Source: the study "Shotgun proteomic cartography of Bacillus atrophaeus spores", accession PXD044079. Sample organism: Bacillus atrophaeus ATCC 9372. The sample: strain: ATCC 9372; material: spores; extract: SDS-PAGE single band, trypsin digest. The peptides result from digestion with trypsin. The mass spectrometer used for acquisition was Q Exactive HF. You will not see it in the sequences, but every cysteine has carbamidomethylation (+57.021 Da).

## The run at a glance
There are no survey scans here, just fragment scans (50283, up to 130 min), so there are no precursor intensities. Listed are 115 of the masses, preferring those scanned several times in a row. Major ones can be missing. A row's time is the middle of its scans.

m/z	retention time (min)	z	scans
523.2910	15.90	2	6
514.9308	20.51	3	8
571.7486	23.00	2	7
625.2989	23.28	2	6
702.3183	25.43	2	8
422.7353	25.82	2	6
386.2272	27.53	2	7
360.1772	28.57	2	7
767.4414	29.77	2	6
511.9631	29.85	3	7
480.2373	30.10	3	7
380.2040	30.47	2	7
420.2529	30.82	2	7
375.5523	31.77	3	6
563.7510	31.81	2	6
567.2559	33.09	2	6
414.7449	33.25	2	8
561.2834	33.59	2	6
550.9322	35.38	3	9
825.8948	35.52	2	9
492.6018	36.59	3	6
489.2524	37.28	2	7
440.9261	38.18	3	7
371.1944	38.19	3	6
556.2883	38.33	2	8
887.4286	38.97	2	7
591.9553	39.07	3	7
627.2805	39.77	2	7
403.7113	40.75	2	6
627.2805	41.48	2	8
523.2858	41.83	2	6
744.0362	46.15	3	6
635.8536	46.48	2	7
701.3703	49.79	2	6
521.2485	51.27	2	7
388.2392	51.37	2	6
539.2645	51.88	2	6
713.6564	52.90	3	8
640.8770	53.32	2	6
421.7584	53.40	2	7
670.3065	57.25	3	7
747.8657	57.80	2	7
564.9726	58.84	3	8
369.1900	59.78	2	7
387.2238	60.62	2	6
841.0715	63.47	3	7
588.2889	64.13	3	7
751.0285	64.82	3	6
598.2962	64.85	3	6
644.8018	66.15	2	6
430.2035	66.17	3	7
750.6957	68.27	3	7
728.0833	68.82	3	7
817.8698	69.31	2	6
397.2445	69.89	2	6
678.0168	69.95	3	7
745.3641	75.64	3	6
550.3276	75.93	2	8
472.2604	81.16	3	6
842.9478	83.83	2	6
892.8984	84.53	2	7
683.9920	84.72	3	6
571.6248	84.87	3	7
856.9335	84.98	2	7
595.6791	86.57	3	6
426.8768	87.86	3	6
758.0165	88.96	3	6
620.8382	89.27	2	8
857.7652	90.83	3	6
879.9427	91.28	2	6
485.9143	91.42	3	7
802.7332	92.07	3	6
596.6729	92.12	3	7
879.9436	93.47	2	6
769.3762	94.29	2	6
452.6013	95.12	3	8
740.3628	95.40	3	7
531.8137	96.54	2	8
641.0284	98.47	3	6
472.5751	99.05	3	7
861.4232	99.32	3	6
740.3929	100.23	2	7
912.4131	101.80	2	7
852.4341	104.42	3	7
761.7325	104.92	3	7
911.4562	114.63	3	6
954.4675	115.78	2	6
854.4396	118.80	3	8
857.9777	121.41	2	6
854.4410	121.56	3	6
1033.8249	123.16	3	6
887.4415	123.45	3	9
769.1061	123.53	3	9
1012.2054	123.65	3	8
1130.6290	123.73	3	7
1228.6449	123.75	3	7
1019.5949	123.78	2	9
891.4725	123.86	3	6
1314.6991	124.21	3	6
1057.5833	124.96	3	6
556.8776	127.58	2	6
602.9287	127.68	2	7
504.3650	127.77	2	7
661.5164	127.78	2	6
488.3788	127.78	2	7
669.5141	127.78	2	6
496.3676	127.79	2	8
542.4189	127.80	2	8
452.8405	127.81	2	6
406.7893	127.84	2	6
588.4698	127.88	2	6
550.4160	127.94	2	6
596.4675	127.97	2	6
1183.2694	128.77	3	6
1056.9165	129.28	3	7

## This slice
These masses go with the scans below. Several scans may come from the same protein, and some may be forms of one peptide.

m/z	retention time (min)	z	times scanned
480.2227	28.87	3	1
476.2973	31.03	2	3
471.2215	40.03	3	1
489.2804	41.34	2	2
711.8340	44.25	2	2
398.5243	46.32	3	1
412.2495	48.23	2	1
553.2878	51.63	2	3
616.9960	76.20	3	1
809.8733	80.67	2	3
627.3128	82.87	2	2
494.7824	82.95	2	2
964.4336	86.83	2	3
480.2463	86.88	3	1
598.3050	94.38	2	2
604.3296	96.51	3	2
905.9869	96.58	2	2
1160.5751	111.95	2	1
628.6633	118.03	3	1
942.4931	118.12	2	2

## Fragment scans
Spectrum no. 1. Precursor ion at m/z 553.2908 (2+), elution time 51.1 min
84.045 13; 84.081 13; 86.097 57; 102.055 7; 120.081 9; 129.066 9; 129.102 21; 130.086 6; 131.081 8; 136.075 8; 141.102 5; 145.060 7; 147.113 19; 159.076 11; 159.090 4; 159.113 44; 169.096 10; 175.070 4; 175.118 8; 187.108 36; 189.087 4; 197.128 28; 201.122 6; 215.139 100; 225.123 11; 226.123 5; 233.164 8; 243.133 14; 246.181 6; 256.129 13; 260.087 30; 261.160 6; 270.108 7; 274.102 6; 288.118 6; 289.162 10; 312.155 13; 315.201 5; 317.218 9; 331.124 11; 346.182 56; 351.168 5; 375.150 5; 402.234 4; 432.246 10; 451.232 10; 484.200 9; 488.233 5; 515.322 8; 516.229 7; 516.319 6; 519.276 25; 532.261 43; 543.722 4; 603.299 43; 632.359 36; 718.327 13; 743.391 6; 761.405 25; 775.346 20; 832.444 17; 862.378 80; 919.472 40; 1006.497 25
Fragment matches:
84.045	E-H2O immonium
84.081	K-NH3 immonium
86.097	L/I immonium
102.055	E immonium
129.102	y1-H2O+
130.086	y1-NH3+
147.113	y1+
159.113	a2+
169.096	b2-H2O+
187.108	b2+
246.181	y2+
256.129	b3-H2O+
270.108	internal SAE-H2O
274.102	internal SDA
288.118	internal SAE
317.218	y3+
375.150	internal SSAE
432.246	y4+
451.232	y9-H2O++
519.276	y5+
632.359	y6+
743.391	y7-H2O+
761.405	y7+
832.444	y8+
919.472	y9+
1006.497	y10+
Possible identities:
* VSSAELSDAVK 0.99
From: Redox-sensing transcriptional repressor Rex (rex, A0ABM5LTB1)
Probable second peptide in the scan: EISGDAWGGGR (2+, m/z 552.76): y1+ 175.118, b2+ 243.133, y3+ 289.162, y4+ 346.182, y5+ 532.261, y6+ 603.299, y7+ 718.327, y8+ 775.346, y9+ 862.378

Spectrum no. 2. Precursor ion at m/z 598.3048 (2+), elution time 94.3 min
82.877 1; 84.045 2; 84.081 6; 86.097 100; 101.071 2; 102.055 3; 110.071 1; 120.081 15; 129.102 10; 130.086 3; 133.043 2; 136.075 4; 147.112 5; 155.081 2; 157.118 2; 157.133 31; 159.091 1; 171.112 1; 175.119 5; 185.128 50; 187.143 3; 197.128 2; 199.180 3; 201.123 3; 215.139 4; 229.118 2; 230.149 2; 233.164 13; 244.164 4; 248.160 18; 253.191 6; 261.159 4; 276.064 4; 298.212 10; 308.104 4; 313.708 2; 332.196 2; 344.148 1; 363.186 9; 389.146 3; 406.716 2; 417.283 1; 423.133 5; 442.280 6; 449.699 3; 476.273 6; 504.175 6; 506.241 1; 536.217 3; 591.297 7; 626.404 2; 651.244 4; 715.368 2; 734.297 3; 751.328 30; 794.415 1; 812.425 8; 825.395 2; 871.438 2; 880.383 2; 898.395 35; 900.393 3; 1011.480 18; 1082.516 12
Fragment matches:
84.081	K-NH3 immonium
86.097	L/I immonium
120.081	F immonium
129.102	y1-H2O+
130.086	y1-NH3+
133.043	C(cam) immonium
147.112	y1+
157.133	a2+
185.128	b2+
201.123	internal DI-CO
229.118	internal DI
230.149	y2-H2O+
233.164	internal LF-CO
248.160	y2+
261.159	internal LF
276.064	internal CD
298.212	b3+
308.104	internal FC
332.196	internal ALF
363.186	y3+
389.146	internal CDI
423.133	internal FCD
449.699	y7++
476.273	y4+
504.175	internal CDID
506.241	y8++
536.217	internal LFCD
591.297	y5+
734.297	y6-NH3+
751.328	y6+
880.383	y7-H2O+
898.395	y7+
1011.480	y8+
1082.516	y9+
Possible identities:
* IALFCDIDTK 0.99
From: CTP synthase (pyrG, A0ABN3ZDM4)

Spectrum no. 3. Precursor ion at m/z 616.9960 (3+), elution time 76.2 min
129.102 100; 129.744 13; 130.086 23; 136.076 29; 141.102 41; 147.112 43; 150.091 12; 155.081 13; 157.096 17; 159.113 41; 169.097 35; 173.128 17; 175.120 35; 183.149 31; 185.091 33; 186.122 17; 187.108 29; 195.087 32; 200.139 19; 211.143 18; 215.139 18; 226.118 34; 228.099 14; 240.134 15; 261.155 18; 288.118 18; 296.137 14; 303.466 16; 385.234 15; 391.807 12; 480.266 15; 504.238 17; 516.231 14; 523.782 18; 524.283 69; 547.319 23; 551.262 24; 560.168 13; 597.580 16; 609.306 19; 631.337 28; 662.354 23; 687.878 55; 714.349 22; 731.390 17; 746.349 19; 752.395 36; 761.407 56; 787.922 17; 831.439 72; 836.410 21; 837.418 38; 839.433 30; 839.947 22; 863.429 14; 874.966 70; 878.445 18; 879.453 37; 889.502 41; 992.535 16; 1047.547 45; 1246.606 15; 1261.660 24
Fragment matches:
159.113	a2+
169.097	b2-H2O+
175.120	y1+
186.122	y3-H2O++
187.108	b2+
288.118	internal SAE
547.319	y5+
631.337	y12++
662.354	y6+
687.878	y13++
752.395	y14++
761.407	y7+
787.922	y15++
831.439	y16++
837.418	b17++
874.966	y17++
889.502	y8+
1261.660	y12+
Possible identities:
* VSSAELSDAVKVDSATIR picked at isotope +1 0.99
From: Redox-sensing transcriptional repressor Rex (rex, A0ABM5LTB1)

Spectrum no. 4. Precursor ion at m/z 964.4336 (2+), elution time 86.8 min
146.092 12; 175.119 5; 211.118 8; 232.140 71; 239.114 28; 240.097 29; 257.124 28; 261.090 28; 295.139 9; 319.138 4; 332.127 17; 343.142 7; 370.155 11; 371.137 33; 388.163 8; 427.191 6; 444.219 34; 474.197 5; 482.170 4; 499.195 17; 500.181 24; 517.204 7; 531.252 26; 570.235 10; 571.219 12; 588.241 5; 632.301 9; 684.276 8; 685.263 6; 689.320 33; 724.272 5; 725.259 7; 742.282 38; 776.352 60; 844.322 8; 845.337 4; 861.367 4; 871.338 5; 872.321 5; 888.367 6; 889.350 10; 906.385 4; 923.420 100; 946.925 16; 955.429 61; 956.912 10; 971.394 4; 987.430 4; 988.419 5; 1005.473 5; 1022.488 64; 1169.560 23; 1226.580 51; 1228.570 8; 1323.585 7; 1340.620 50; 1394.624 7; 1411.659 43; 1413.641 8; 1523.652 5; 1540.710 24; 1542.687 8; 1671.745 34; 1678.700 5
Fragment matches:
175.119	y1+
232.140	y2+
239.114	b2-H2O+
240.097	b2-NH3+
257.124	b2+
261.090	internal ME
319.138	internal NGF
332.127	internal MEA
370.155	b3-H2O+
371.137	b3-NH3+
388.163	b3+
427.191	y4-NH3+
444.219	y4+
499.195	b4-H2O+
500.181	b4-NH3+
517.204	b4+
531.252	y5+
570.235	b5-H2O+
571.219	b5-NH3+
588.241	b5+
632.301	y6+
684.276	b6-H2O+
685.263	b6-NH3+
689.320	y7+
742.282	b7-NH3+
776.352	y8+
888.367	b8-H2O+
889.350	b8-NH3+
906.385	b8+
923.420	y9+
955.429	precursor-H2O++
987.430	b9-H2O+
988.419	b9-NH3+
1022.488	y10+
1169.560	y11+
1226.580	y12+
1323.585	y13-NH3+
1340.620	y13+
1394.624	y14-NH3+
1411.659	y14+
1540.710	y15+
1671.745	y16+
Possible identities:
* QQMEANGFVFSGTSPDGR 0.99
From: CTP synthase (pyrG, A0ABN3ZDM4)

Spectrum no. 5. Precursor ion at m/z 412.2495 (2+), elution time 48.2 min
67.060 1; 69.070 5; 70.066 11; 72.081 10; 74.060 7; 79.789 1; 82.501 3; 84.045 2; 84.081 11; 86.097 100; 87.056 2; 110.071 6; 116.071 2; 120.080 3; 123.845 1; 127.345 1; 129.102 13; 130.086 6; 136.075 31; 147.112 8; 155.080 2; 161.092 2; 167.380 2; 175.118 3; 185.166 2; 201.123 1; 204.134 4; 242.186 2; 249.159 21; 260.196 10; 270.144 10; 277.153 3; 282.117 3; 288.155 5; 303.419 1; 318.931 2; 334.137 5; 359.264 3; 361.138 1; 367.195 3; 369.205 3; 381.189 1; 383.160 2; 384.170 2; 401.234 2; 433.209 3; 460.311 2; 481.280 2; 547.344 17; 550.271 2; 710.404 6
Fragment matches:
72.081	V immonium
74.060	T immonium
84.081	K-NH3 immonium
86.097	L/I immonium
129.102	y1-H2O+
130.086	y1-NH3+
136.075	Y immonium
147.112	y1+
201.123	internal TV
242.186	y2-H2O+
249.159	a2+
260.196	y2+
270.144	internal STV-H2O
277.153	b2+
288.155	internal STV
359.264	y3+
460.311	y4+
547.344	y5+
710.404	y6+
Possible identities:
* IYSTVLK 0.99
From: CTP synthase (pyrG, A0ABN3ZDM4)

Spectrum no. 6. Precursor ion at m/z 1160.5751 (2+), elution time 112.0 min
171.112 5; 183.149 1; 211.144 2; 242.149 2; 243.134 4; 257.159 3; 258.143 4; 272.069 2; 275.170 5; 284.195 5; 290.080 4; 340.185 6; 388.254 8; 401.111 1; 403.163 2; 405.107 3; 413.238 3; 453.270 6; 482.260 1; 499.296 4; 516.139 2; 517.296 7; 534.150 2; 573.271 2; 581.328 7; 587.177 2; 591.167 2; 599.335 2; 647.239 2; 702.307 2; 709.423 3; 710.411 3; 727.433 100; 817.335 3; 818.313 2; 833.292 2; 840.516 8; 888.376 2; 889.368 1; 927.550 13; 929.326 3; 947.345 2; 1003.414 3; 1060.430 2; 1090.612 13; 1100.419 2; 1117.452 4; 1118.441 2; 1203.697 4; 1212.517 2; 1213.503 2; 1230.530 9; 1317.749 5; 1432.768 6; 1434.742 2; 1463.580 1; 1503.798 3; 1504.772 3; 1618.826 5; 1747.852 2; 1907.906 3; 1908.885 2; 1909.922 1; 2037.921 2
Fragment matches:
171.112	b2+
183.149	internal IP-CO
211.144	internal IP
242.149	internal LQ
243.134	internal IE
257.159	y2-H2O+
258.143	y2-NH3+
272.069	internal EC-H2O
275.170	y2+
284.195	b3+
290.080	internal EC
340.185	internal PLE
388.254	y3+
403.163	internal IEC
405.107	internal CED
413.238	b4+
453.270	internal IPLE
517.296	y4+
534.150	internal ECED
573.271	b5+
581.328	internal PLELQ
702.307	b6+
709.423	y6-H2O+
710.411	y6-NH3+
727.433	y6+
817.335	b7+
840.516	y7+
888.376	b8+
927.550	y8+
1090.612	y9+
1100.419	b10-NH3+
1117.452	b10+
1203.697	y10+
1212.517	b11-H2O+
1213.503	b11-NH3+
1230.530	b11+
1317.749	y11+
1432.768	y12+
1463.580	b13-NH3+
1503.798	y13+
1618.826	y14+
1747.852	y15+
1907.906	y16+
Possible identities:
* AVIECEDADNLYSIPLELQK 0.99
From: CTP synthase (pyrG, A0ABN3ZDM4)

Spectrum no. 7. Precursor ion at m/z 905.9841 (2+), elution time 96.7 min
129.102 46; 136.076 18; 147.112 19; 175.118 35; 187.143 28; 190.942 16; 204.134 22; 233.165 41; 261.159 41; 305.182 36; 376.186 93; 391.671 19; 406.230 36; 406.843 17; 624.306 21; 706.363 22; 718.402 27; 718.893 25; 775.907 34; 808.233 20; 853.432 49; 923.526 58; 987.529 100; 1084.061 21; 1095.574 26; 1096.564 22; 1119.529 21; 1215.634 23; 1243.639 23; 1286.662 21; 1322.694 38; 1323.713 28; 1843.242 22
Fragment matches:
129.102	y1-H2O+
147.112	y1+
204.134	y2+
233.165	a2+
261.159	b2+
305.182	y3+
376.186	b3+
406.230	y4+
706.363	y7+
718.402	y13++
775.907	y14++
853.432	y8+
1095.574	y10+
1322.694	y12+
Possible identities:
* FIDINLNKFSNVTTGK 0.90
From: CTP synthase (pyrG, A0ABN3ZDM4)

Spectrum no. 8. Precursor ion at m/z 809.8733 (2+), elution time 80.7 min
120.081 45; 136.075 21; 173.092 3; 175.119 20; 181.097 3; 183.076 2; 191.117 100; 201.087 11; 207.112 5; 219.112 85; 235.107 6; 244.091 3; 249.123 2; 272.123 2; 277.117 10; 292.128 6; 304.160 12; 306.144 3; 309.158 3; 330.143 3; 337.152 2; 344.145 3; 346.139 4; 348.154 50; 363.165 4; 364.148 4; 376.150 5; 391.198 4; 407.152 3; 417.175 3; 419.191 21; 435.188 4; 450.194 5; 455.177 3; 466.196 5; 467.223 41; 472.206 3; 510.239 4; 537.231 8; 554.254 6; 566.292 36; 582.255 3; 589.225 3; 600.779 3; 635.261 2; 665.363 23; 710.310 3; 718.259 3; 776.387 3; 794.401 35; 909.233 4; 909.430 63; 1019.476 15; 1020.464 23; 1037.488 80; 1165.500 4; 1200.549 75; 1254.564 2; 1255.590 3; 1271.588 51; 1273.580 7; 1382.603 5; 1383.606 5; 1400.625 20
Fragment matches:
120.081	F immonium
136.075	Y immonium
173.092	internal EA-CO
175.119	y1+
183.076	internal EA-H2O
191.117	a2+
201.087	internal EA
207.112	internal AY-CO
219.112	b2+
235.107	internal AY
244.091	internal QD
249.123	internal FE-CO
277.117	internal FE
292.128	internal YQ
304.160	y2+
330.143	b3-H2O+
344.145	internal DEV
346.139	internal EAY-H2O
348.154	b3+
363.165	internal AYQ
364.148	internal EAY
391.198	a4+
407.152	internal YQD
419.191	b4+
450.194	y3-NH3+
467.223	y3+
472.206	internal QDEV
510.239	y8-H2O++
566.292	y4+
582.255	b5+
600.779	y9++
665.363	y5+
710.310	b6+
776.387	y6-H2O+
794.401	y6+
909.430	y7+
1019.476	y8-H2O+
1020.464	y8-NH3+
1037.488	y8+
1200.549	y9+
1254.564	y10-NH3+
1271.588	y10+
1383.606	y11-NH3+
1400.625	y11+
Possible identities:
* AFEAYQDEVVYER 0.99
From: CTP synthase (pyrG, A0ABN3ZDM4)

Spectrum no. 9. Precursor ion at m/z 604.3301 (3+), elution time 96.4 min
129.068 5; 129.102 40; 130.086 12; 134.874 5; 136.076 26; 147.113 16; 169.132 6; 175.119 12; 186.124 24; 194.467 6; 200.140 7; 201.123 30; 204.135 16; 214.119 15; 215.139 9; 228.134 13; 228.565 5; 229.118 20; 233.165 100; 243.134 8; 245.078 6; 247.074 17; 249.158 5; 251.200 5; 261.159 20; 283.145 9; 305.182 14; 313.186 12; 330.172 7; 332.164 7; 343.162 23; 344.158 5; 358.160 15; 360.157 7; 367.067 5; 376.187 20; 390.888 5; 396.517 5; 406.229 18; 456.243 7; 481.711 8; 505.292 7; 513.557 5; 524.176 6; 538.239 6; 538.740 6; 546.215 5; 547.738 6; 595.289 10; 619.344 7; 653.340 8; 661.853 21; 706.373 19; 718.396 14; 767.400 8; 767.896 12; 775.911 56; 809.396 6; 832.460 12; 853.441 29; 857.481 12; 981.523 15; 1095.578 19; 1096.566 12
Same neutral mass as scan 7, in a different charge state and at about the same time. Recurring here: scan 7's y2+, y3+, y4+, y7+, y8+, y10+, y13++ and y14++.
Fragment matches:
129.102	y1-H2O+
130.086	y1-NH3+
147.113	y1+
186.124	y2-H2O+
200.140	internal IN-CO
201.123	internal VT
204.135	y2+
214.119	internal NV
228.134	internal IN
229.118	internal ID
233.165	a2+
261.159	b2+
305.182	y3+
343.162	internal DIN
376.187	b3+
406.229	y4+
456.243	internal IDIN
505.292	y5+
619.344	y6+
653.340	y12-NH3++
661.853	y12++
706.373	y7+
718.396	y13++
767.400	y14-NH3++
767.896	y14-NH3++ isotope
775.911	y14++
832.460	y15++
853.441	y8+
981.523	y9+
1095.578	y10+
Possible identities:
* FIDINLNKFSNVTTGK 0.99
From: CTP synthase (pyrG, A0ABN3ZDM4)

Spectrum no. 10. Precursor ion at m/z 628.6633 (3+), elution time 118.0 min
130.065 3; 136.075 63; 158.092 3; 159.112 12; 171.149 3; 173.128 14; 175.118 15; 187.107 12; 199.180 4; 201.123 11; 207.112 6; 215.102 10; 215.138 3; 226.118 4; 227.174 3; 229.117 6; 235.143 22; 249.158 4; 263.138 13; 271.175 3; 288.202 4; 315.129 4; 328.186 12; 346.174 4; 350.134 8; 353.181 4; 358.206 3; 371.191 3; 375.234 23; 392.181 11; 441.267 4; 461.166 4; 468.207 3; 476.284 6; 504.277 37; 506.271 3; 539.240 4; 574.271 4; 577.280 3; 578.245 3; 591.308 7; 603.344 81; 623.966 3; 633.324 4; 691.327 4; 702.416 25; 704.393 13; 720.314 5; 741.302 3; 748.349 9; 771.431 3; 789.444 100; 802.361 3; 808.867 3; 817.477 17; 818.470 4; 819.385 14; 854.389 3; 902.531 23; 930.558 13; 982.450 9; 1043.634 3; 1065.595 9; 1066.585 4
Fragment matches:
136.075	Y immonium
158.092	y1-NH3+
159.112	internal SV-CO
173.128	internal IS-CO
175.118	y1+
187.107	internal SV
201.123	internal IS
229.117	internal VE
235.143	a2+
263.138	b2+
271.175	y2-NH3+
288.202	y2+
315.129	internal QDA
328.186	internal VVE
350.134	internal DAY
353.181	internal ELQ-H2O
358.206	y3-NH3+
371.191	internal ELQ
375.234	y3+
392.181	b3+
504.277	y4+
603.344	y5+
633.324	b5+
702.416	y6+
748.349	b6+
771.431	y7-H2O+
789.444	y7+
802.361	b7-NH3+
819.385	b7+
902.531	y8+
982.450	b8+
1065.595	y9+
Possible identities:
* YVELQDAYISVVESLR 0.99
From: CTP synthase (pyrG, A0ABN3ZDM4)

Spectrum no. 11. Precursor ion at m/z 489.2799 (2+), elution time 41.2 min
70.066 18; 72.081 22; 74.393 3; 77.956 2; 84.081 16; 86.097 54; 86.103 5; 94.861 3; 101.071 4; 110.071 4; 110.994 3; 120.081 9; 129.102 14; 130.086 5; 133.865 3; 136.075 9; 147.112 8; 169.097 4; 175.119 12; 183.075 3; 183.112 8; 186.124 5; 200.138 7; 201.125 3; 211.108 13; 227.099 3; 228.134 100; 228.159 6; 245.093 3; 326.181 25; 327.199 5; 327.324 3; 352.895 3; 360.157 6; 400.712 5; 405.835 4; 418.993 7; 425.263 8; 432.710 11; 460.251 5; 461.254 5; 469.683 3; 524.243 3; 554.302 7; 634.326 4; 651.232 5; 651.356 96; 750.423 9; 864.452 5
Fragment matches:
70.066	P immonium
72.081	V immonium
86.097	L/I immonium
110.071	H immonium
175.119	y1+
200.138	a2+
211.108	b2-NH3+
228.134	b2+
326.181	y5++
327.199	b3+
425.263	y3+
554.302	y4+
634.326	y5-NH3+
651.356	y5+
750.423	y6+
Possible identities:
* LNVPEHIR 0.99
From: Redox-sensing transcriptional repressor Rex (rex, A0ABM5LTB1)

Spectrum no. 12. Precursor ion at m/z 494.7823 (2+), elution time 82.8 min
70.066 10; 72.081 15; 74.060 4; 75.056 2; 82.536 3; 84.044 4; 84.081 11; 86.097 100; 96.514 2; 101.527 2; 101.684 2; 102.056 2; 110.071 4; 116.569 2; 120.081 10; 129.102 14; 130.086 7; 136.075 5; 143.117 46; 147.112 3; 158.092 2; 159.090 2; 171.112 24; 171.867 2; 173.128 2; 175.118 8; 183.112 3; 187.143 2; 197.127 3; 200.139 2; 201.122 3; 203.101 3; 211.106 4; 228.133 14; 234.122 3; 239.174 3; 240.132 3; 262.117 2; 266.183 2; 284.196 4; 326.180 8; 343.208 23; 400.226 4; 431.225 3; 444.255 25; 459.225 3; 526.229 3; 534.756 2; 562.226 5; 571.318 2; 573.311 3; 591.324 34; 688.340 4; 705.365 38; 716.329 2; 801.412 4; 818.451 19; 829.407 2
Fragment matches:
70.066	P immonium
74.060	T immonium
86.097	L/I immonium
120.081	F immonium
143.117	a2+
158.092	y1-NH3+
171.112	b2+
175.118	y1+
200.139	internal LN-CO
228.133	internal LN
234.122	internal NF-CO
262.117	internal NF
266.183	b3-H2O+
284.196	b3+
326.180	y3-NH3+
343.208	y3+
444.255	y4+
573.311	y5-H2O+
591.324	y5+
688.340	y6-NH3+
705.365	y6+
818.451	y7+
Possible identities:
* GILNFTPAR 0.99
From: Redox-sensing transcriptional repressor Rex (rex, A0ABM5LTB1)

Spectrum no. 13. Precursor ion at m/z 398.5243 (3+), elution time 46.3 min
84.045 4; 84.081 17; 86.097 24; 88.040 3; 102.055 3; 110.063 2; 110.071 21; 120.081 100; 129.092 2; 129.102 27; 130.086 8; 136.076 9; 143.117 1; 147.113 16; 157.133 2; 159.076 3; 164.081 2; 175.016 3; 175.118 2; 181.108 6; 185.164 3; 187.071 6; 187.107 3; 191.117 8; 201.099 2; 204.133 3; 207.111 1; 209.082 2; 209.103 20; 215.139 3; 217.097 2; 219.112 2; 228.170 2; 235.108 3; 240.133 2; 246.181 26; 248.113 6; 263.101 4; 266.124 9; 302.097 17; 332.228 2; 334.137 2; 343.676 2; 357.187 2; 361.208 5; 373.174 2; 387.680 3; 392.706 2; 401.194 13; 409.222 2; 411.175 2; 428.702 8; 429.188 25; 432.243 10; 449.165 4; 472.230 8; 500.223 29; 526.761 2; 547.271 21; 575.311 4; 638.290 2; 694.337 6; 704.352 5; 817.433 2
Fragment matches:
84.081	K-NH3 immonium
88.040	D immonium
110.071	H immonium
120.081	F immonium
129.102	y1-H2O+
130.086	y1-NH3+
136.076	Y immonium
147.113	y1+
159.076	internal DA-CO
181.108	y3++
187.071	internal DA
191.117	internal AF-CO
207.111	internal YA-CO
209.103	b2+
219.112	internal AF
228.170	y2-H2O+
235.108	internal YA
246.181	y2+
248.113	b3-H2O+
263.101	internal FD
266.124	b3+
302.097	internal DAD
334.137	internal AFD
361.208	y3+
401.194	a4+
411.175	b4-H2O+
429.188	b4+
432.243	y4+
449.165	internal FDAD
472.230	a5+
500.223	b5+
547.271	y5+
694.337	y6+
Possible identities:
* HAGYAFDADVK 0.99
From: CTP synthase (pyrG, A0ABN3ZDM4)

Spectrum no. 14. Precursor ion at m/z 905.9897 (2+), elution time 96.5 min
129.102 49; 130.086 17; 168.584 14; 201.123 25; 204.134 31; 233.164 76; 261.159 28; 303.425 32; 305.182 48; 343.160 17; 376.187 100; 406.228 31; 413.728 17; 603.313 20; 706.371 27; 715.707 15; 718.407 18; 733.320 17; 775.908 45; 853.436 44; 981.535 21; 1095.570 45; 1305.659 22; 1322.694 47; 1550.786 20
The same neutral mass as scan 9, in a different charge state and at about the same time. Shared peaks include scan 9's y3+, y4+, y7+, y8+, y9+, y10+, y13++ and y14++.
Fragment matches:
129.102	y1-H2O+
130.086	y1-NH3+
201.123	internal VT
204.134	y2+
233.164	a2+
261.159	b2+
305.182	y3+
343.160	internal DIN
376.187	b3+
406.228	y4+
603.313	b5+
706.371	y7+
718.407	y13++
775.908	y14++
853.436	y8+
981.535	y9+
1095.570	y10+
1305.659	y12-NH3+
1322.694	y12+
Possible identities:
* FIDINLNKFSNVTTGK 0.99
From: CTP synthase (pyrG, A0ABN3ZDM4)

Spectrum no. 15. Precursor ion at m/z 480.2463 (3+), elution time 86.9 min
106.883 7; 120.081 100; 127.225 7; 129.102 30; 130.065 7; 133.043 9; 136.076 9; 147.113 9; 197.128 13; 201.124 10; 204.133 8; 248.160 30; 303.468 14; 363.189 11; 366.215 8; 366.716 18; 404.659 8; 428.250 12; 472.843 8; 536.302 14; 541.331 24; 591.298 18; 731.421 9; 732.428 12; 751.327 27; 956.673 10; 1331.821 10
Against scan 2, this peptide measures about 243.12 Da heavier. Recurring here: scan 2's y1+, y2+, y3+, y5+ and y6+. Shifted by that mass: scan 2's b2+ to 428.250 (b4+ here), b3+ to 541.331 (b5+ here).
Fragment matches:
120.081	F immonium
129.102	y1-H2O+
133.043	C(cam) immonium
147.113	y1+
248.160	y2+
363.189	y3+
428.250	b4+
541.331	b5+
591.298	y5+
751.327	y6+
Possible identities:
* DKIALFCDIDTK 0.99
From: CTP synthase (pyrG, A0ABN3ZDM4)

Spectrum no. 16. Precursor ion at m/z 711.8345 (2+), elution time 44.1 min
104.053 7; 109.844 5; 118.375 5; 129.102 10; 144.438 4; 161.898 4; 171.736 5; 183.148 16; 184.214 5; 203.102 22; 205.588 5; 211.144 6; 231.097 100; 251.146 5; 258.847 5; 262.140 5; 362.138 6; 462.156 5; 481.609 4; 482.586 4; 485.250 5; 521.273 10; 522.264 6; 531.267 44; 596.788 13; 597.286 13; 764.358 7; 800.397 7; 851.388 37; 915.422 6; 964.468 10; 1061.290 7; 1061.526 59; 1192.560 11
Fragment matches:
104.053	M immonium
129.102	y1-H2O+
183.148	internal PI-CO
203.102	a2+
211.144	internal PI
231.097	b2+
262.140	y2+
362.138	b3+
521.273	y4+
522.264	y9-H2O++
531.267	y9++
596.788	y10++
597.286	y10++ isotope
764.358	y6+
851.388	y7+
964.468	y8+
1061.526	y9+
1192.560	y10+
Possible identities:
* TEMPISQDMKDK 0.99
From: CTP synthase (pyrG, A0ABN3ZDM4)

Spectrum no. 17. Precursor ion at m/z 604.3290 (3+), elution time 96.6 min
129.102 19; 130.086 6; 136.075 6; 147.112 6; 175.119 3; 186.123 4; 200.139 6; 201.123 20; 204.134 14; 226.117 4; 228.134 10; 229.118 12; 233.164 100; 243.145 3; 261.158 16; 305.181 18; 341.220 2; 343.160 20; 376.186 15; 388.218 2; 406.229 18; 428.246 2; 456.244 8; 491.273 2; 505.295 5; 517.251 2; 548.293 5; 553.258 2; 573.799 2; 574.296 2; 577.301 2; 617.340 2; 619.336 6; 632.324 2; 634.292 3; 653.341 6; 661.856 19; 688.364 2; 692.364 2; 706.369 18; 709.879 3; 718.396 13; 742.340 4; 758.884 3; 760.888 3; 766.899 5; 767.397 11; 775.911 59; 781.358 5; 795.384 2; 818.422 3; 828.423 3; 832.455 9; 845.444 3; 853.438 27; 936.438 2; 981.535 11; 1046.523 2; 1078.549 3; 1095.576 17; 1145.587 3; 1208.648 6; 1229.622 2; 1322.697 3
The same neutral mass as scan 14, at another charge and at about the same time. The peaks in common include scan 14's y4+, y7+, y8+, y9+, y10+, y12+, y13++ and y14++.
Fragment matches:
129.102	y1-H2O+
130.086	y1-NH3+
147.112	y1+
186.123	y2-H2O+
200.139	internal IN-CO
201.123	internal VT
204.134	y2+
228.134	internal IN
229.118	internal ID
233.164	a2+
243.145	b2-H2O+
261.158	b2+
305.181	y3+
341.220	internal INL
343.160	internal DIN
376.186	b3+
388.218	y4-H2O+
406.229	y4+
456.244	internal IDIN
491.273	y9++
505.295	y5+
548.293	y10++
619.336	y6+
653.341	y12-NH3++
661.856	y12++
688.364	y7-H2O+
706.369	y7+
709.879	y13-NH3++
718.396	y13++
766.899	y14-H2O++
767.397	y14-NH3++
775.911	y14++
832.455	y15++
853.438	y8+
981.535	y9+
1078.549	y10-NH3+
1095.576	y10+
1208.648	y11+
1322.697	y12+
Possible identities:
* FIDINLNKFSNVTTGK 0.99
From: CTP synthase (pyrG, A0ABN3ZDM4)

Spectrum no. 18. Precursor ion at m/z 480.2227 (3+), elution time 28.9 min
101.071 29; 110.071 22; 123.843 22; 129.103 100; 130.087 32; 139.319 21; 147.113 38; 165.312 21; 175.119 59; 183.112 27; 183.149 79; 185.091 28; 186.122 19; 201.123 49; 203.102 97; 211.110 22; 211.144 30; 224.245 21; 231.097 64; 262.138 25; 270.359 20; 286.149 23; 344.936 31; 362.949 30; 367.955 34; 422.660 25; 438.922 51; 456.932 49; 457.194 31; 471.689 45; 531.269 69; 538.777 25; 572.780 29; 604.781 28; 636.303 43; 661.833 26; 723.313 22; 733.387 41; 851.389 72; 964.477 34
Against scan 16, the neutral mass is about 15.99 Da heavier. Shared peaks include that scan's b2+, y2+, y7+, y8+ and y9++. Shifted by that mass, divided by the ion's charge: that scan's y10++ to 604.781.
Fragment matches:
101.071	Q immonium
129.103	y1-H2O+
130.087	y1-NH3+
147.113	y1+
203.102	a2+
231.097	b2+
262.138	y2+
531.269	y9++
604.781	y10++
636.303	y5+
851.389	y7+
964.477	y8+
Possible identities:
* TEM(+15.99)PISQDMKDK 0.99
From: CTP synthase (pyrG, A0ABN3ZDM4)

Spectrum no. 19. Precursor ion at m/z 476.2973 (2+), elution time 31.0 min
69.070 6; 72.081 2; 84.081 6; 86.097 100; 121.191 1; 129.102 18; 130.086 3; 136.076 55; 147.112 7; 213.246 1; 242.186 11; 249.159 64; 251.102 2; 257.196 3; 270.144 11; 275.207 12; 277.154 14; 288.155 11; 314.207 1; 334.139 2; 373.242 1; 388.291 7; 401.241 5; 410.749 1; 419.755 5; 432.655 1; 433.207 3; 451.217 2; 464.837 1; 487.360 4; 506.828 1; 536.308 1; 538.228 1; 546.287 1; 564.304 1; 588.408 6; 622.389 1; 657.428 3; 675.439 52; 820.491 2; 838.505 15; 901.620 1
Compared with scan 5, this peptide measures about 128.10 Da heavier. The peaks in common include scan 5's b2+ and y1+. Shifted by that mass: that scan's y2+ to 388.291 (y3+ here), y3+ to 487.360 (y4+ here), y4+ to 588.408 (y5+ here), y5+ to 675.439 (y6+ here), y6+ to 838.505 (y7+ here).
Fragment matches:
72.081	V immonium
84.081	K-NH3 immonium
86.097	L/I immonium
129.102	y1-H2O+
130.086	y1-NH3+
136.076	Y immonium
147.112	y1+
242.186	internal LK
249.159	a2+
251.102	internal YS
257.196	y2-H2O+
270.144	internal STV-H2O
275.207	y2+
277.154	b2+
288.155	internal STV
314.207	internal TVL
388.291	y3+
401.241	internal STVL
410.749	y7-H2O++
419.755	y7++
451.217	internal YSTV
487.360	y4+
536.308	a5+
546.287	b5-H2O+
564.304	b5+
588.408	y5+
657.428	y6-H2O+
675.439	y6+
820.491	y7-H2O+
838.505	y7+
Possible identities:
* IYSTVLKK 0.99
From: CTP synthase (pyrG, A0ABN3ZDM4)

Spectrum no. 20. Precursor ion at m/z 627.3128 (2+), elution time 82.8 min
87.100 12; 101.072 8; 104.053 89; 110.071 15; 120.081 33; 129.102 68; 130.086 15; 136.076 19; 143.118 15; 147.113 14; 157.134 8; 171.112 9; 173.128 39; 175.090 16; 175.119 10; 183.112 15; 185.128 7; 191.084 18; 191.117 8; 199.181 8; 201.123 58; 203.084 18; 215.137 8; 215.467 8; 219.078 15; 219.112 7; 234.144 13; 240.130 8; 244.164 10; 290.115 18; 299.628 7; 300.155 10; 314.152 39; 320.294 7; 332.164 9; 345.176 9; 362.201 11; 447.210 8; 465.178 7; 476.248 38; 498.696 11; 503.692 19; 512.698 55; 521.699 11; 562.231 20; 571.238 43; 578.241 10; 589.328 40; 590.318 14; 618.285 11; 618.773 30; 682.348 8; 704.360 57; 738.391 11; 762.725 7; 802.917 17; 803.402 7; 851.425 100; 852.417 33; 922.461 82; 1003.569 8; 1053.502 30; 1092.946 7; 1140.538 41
Fragment matches:
101.072	Q immonium
104.053	M immonium
120.081	F immonium
129.102	y1-H2O+
130.086	y1-NH3+
147.113	y1+
173.128	a2+
175.090	internal MA-CO
183.112	b2-H2O+
191.084	internal SM-CO
191.117	internal AF-CO
201.123	b2+
203.084	internal MA
219.078	internal SM
219.112	internal AF
234.144	y2+
290.115	internal SMA
314.152	b3-H2O+
332.164	b3+
345.176	y3-NH3+
362.201	y3+
465.178	internal MAFD
476.248	y4+
589.328	y5+
704.360	y6+
851.425	y7+
922.461	y8+
1053.502	y9+
1140.538	y10+
Possible identities:
* ISMAFDINQSK 0.99
From: Redox-sensing transcriptional repressor Rex (rex, A0ABM5LTB1)

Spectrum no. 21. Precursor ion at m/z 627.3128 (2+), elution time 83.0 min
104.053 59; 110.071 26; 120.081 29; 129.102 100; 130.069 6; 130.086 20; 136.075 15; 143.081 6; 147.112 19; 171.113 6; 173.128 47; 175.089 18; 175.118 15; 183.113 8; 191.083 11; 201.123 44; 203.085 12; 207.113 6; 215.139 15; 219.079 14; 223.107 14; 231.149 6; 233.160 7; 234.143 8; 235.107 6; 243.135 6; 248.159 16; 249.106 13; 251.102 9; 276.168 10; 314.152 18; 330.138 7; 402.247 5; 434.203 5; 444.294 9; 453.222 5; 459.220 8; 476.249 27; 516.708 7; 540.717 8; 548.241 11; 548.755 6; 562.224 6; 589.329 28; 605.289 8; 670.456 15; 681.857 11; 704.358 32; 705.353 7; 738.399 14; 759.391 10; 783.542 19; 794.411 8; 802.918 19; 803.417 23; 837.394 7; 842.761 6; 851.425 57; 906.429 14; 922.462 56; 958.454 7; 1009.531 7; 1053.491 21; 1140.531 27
The same precursor as scan 20 and at about the same time. The peaks in common include scan 20's y2+, y4+, y5+, y6+, y7+, y8+, y9+ and y10+.
Fragment matches:
104.053	M immonium
120.081	F immonium
129.102	y1-H2O+
130.086	y1-NH3+
147.112	y1+
173.128	a2+
175.089	internal MA-CO
183.113	b2-H2O+
191.083	internal SM-CO
201.123	b2+
203.085	internal MA
219.079	internal SM
234.143	y2+
314.152	b3-H2O+
330.138	internal NQS
453.222	y8-NH3++
459.220	y4-NH3+
476.249	y4+
589.329	y5+
704.358	y6+
851.425	y7+
922.462	y8+
1053.491	y9+
1140.531	y10+
Possible identities:
* ISMAFDINQSK 0.99
From: Redox-sensing transcriptional repressor Rex (rex, A0ABM5LTB1)

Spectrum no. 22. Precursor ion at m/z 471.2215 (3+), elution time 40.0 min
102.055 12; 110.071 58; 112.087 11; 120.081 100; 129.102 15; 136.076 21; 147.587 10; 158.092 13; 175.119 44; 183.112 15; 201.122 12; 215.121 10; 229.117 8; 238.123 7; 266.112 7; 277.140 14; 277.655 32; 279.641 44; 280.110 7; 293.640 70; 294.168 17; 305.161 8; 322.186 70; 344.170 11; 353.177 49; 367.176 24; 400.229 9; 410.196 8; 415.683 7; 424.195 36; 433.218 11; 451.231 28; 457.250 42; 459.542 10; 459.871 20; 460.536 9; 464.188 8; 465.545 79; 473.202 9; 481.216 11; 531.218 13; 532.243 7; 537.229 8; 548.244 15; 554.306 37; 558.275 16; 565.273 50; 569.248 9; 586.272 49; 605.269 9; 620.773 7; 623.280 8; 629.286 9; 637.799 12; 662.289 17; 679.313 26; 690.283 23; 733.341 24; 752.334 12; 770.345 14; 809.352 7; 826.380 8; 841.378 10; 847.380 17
Fragment matches:
102.055	E immonium
110.071	H immonium
112.087	R-NH3 immonium
120.081	F immonium
136.076	Y immonium
147.587	b2++
158.092	y1-NH3+
175.119	y1+
229.117	b3++
277.140	b2-NH3+
293.640	b4++
294.168	b2+
305.161	y2-NH3+
322.186	y2+
367.176	b5++
415.683	b6-NH3++
424.195	b6++
433.218	y3-H2O+
451.231	y3+
465.545	precursor-NH3+++
481.216	b7++
537.229	b8-NH3++
548.244	y4-NH3+
558.275	a4+
565.273	y4+
569.248	b4-NH3+
586.272	b4+
629.286	y9-NH3++
637.799	y9++
662.289	y5-NH3+
679.313	y5+
733.341	b5+
809.352	y6-NH3+
826.380	y6+
847.380	b6+
Possible identities:
* HRYEFNNEFR 0.99
From: CTP synthase (pyrG, A0ABN3ZDM4)

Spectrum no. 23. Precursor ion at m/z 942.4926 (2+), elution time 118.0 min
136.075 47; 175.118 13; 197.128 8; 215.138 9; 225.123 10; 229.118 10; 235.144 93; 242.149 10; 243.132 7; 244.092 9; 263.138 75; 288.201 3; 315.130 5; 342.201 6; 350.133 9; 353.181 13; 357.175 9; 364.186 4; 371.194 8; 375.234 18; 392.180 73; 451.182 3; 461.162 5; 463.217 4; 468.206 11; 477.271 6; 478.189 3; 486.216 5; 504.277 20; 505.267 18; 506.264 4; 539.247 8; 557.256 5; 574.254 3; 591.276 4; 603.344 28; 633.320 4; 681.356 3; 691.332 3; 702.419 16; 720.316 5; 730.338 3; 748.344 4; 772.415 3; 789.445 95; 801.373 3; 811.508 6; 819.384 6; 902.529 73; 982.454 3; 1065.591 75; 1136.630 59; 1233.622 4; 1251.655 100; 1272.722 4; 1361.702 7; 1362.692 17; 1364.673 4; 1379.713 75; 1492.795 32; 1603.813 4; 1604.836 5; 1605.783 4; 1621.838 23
Same neutral mass as scan 10, in a different charge state and at about the same time. Shared peaks include scan 10's y2+, y3+, y4+, y5+, y6+, y7+, y8+ and y9+.
Fragment matches:
136.075	Y immonium
175.118	y1+
215.138	internal EL-CO
225.123	internal EL-H2O
229.118	internal VE
235.144	a2+
242.149	internal LQ
243.132	internal EL
244.092	internal QD
263.138	b2+
288.201	y2+
315.130	internal QDA
342.201	internal VEL
350.133	internal DAY
353.181	internal ELQ-H2O
357.175	internal LQD
364.186	a3+
371.194	internal ELQ
375.234	y3+
392.180	b3+
463.217	internal DAYI
477.271	a4+
478.189	internal QDAY
486.216	internal ELQD
504.277	y4+
505.267	b4+
603.344	y5+
633.320	b5+
681.356	y12-H2O++
702.419	y6+
730.338	b6-H2O+
748.344	b6+
772.415	y7-NH3+
789.445	y7+
801.373	b7-H2O+
819.384	b7+
902.529	y8+
982.454	b8+
1065.591	y9+
1136.630	y10+
1251.655	y11+
1361.702	y12-H2O+
1362.692	b12-H2O+
1379.713	y12+
1492.795	y13+
1621.838	y14+
Possible identities:
* YVELQDAYISVVESLR 0.99
From: CTP synthase (pyrG, A0ABN3ZDM4)

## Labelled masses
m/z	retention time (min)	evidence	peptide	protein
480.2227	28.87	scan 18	TEM(+15.99)PISQDMKDK	pyrG
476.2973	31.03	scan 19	IYSTVLKK	pyrG
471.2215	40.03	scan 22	HRYEFNNEFR	pyrG
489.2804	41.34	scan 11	LNVPEHIR	rex
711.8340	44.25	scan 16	TEMPISQDMKDK	pyrG
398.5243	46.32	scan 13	HAGYAFDADVK	pyrG
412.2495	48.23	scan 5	IYSTVLK	pyrG
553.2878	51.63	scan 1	VSSAELSDAVK	rex
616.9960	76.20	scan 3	VSSAELSDAVKVDSATIR picked at isotope +1	rex
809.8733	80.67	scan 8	AFEAYQDEVVYER	pyrG
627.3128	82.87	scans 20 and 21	ISMAFDINQSK	rex
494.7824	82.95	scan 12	GILNFTPAR	rex
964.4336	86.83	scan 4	QQMEANGFVFSGTSPDGR	pyrG
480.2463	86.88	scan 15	DKIALFCDIDTK	pyrG
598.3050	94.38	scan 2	IALFCDIDTK	pyrG
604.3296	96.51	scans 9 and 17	FIDINLNKFSNVTTGK	pyrG
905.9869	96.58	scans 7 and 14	FIDINLNKFSNVTTGK	pyrG
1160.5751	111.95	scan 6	AVIECEDADNLYSIPLELQK	pyrG
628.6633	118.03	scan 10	YVELQDAYISVVESLR	pyrG
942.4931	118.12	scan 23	YVELQDAYISVVESLR	pyrG

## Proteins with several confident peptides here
- Scans 1, 3, 11, 12, 20 and 21: 5 peptides of Redox-sensing transcriptional repressor Rex (rex, A0ABM5LTB1). These scans cover residues 34-51, 113-123 and 172-188 of its 215 residues.
- Scans 2, 4, 5, 6, 7, 8, 9, 10, 13, 14, 15, 16, 17, 18, 19, 22 and 23: 12 peptides of CTP synthase (pyrG, A0ABN3ZDM4). These scans cover residues 78-101, 213-254, 299-325, 446-458 and 461-488 of its 535 residues.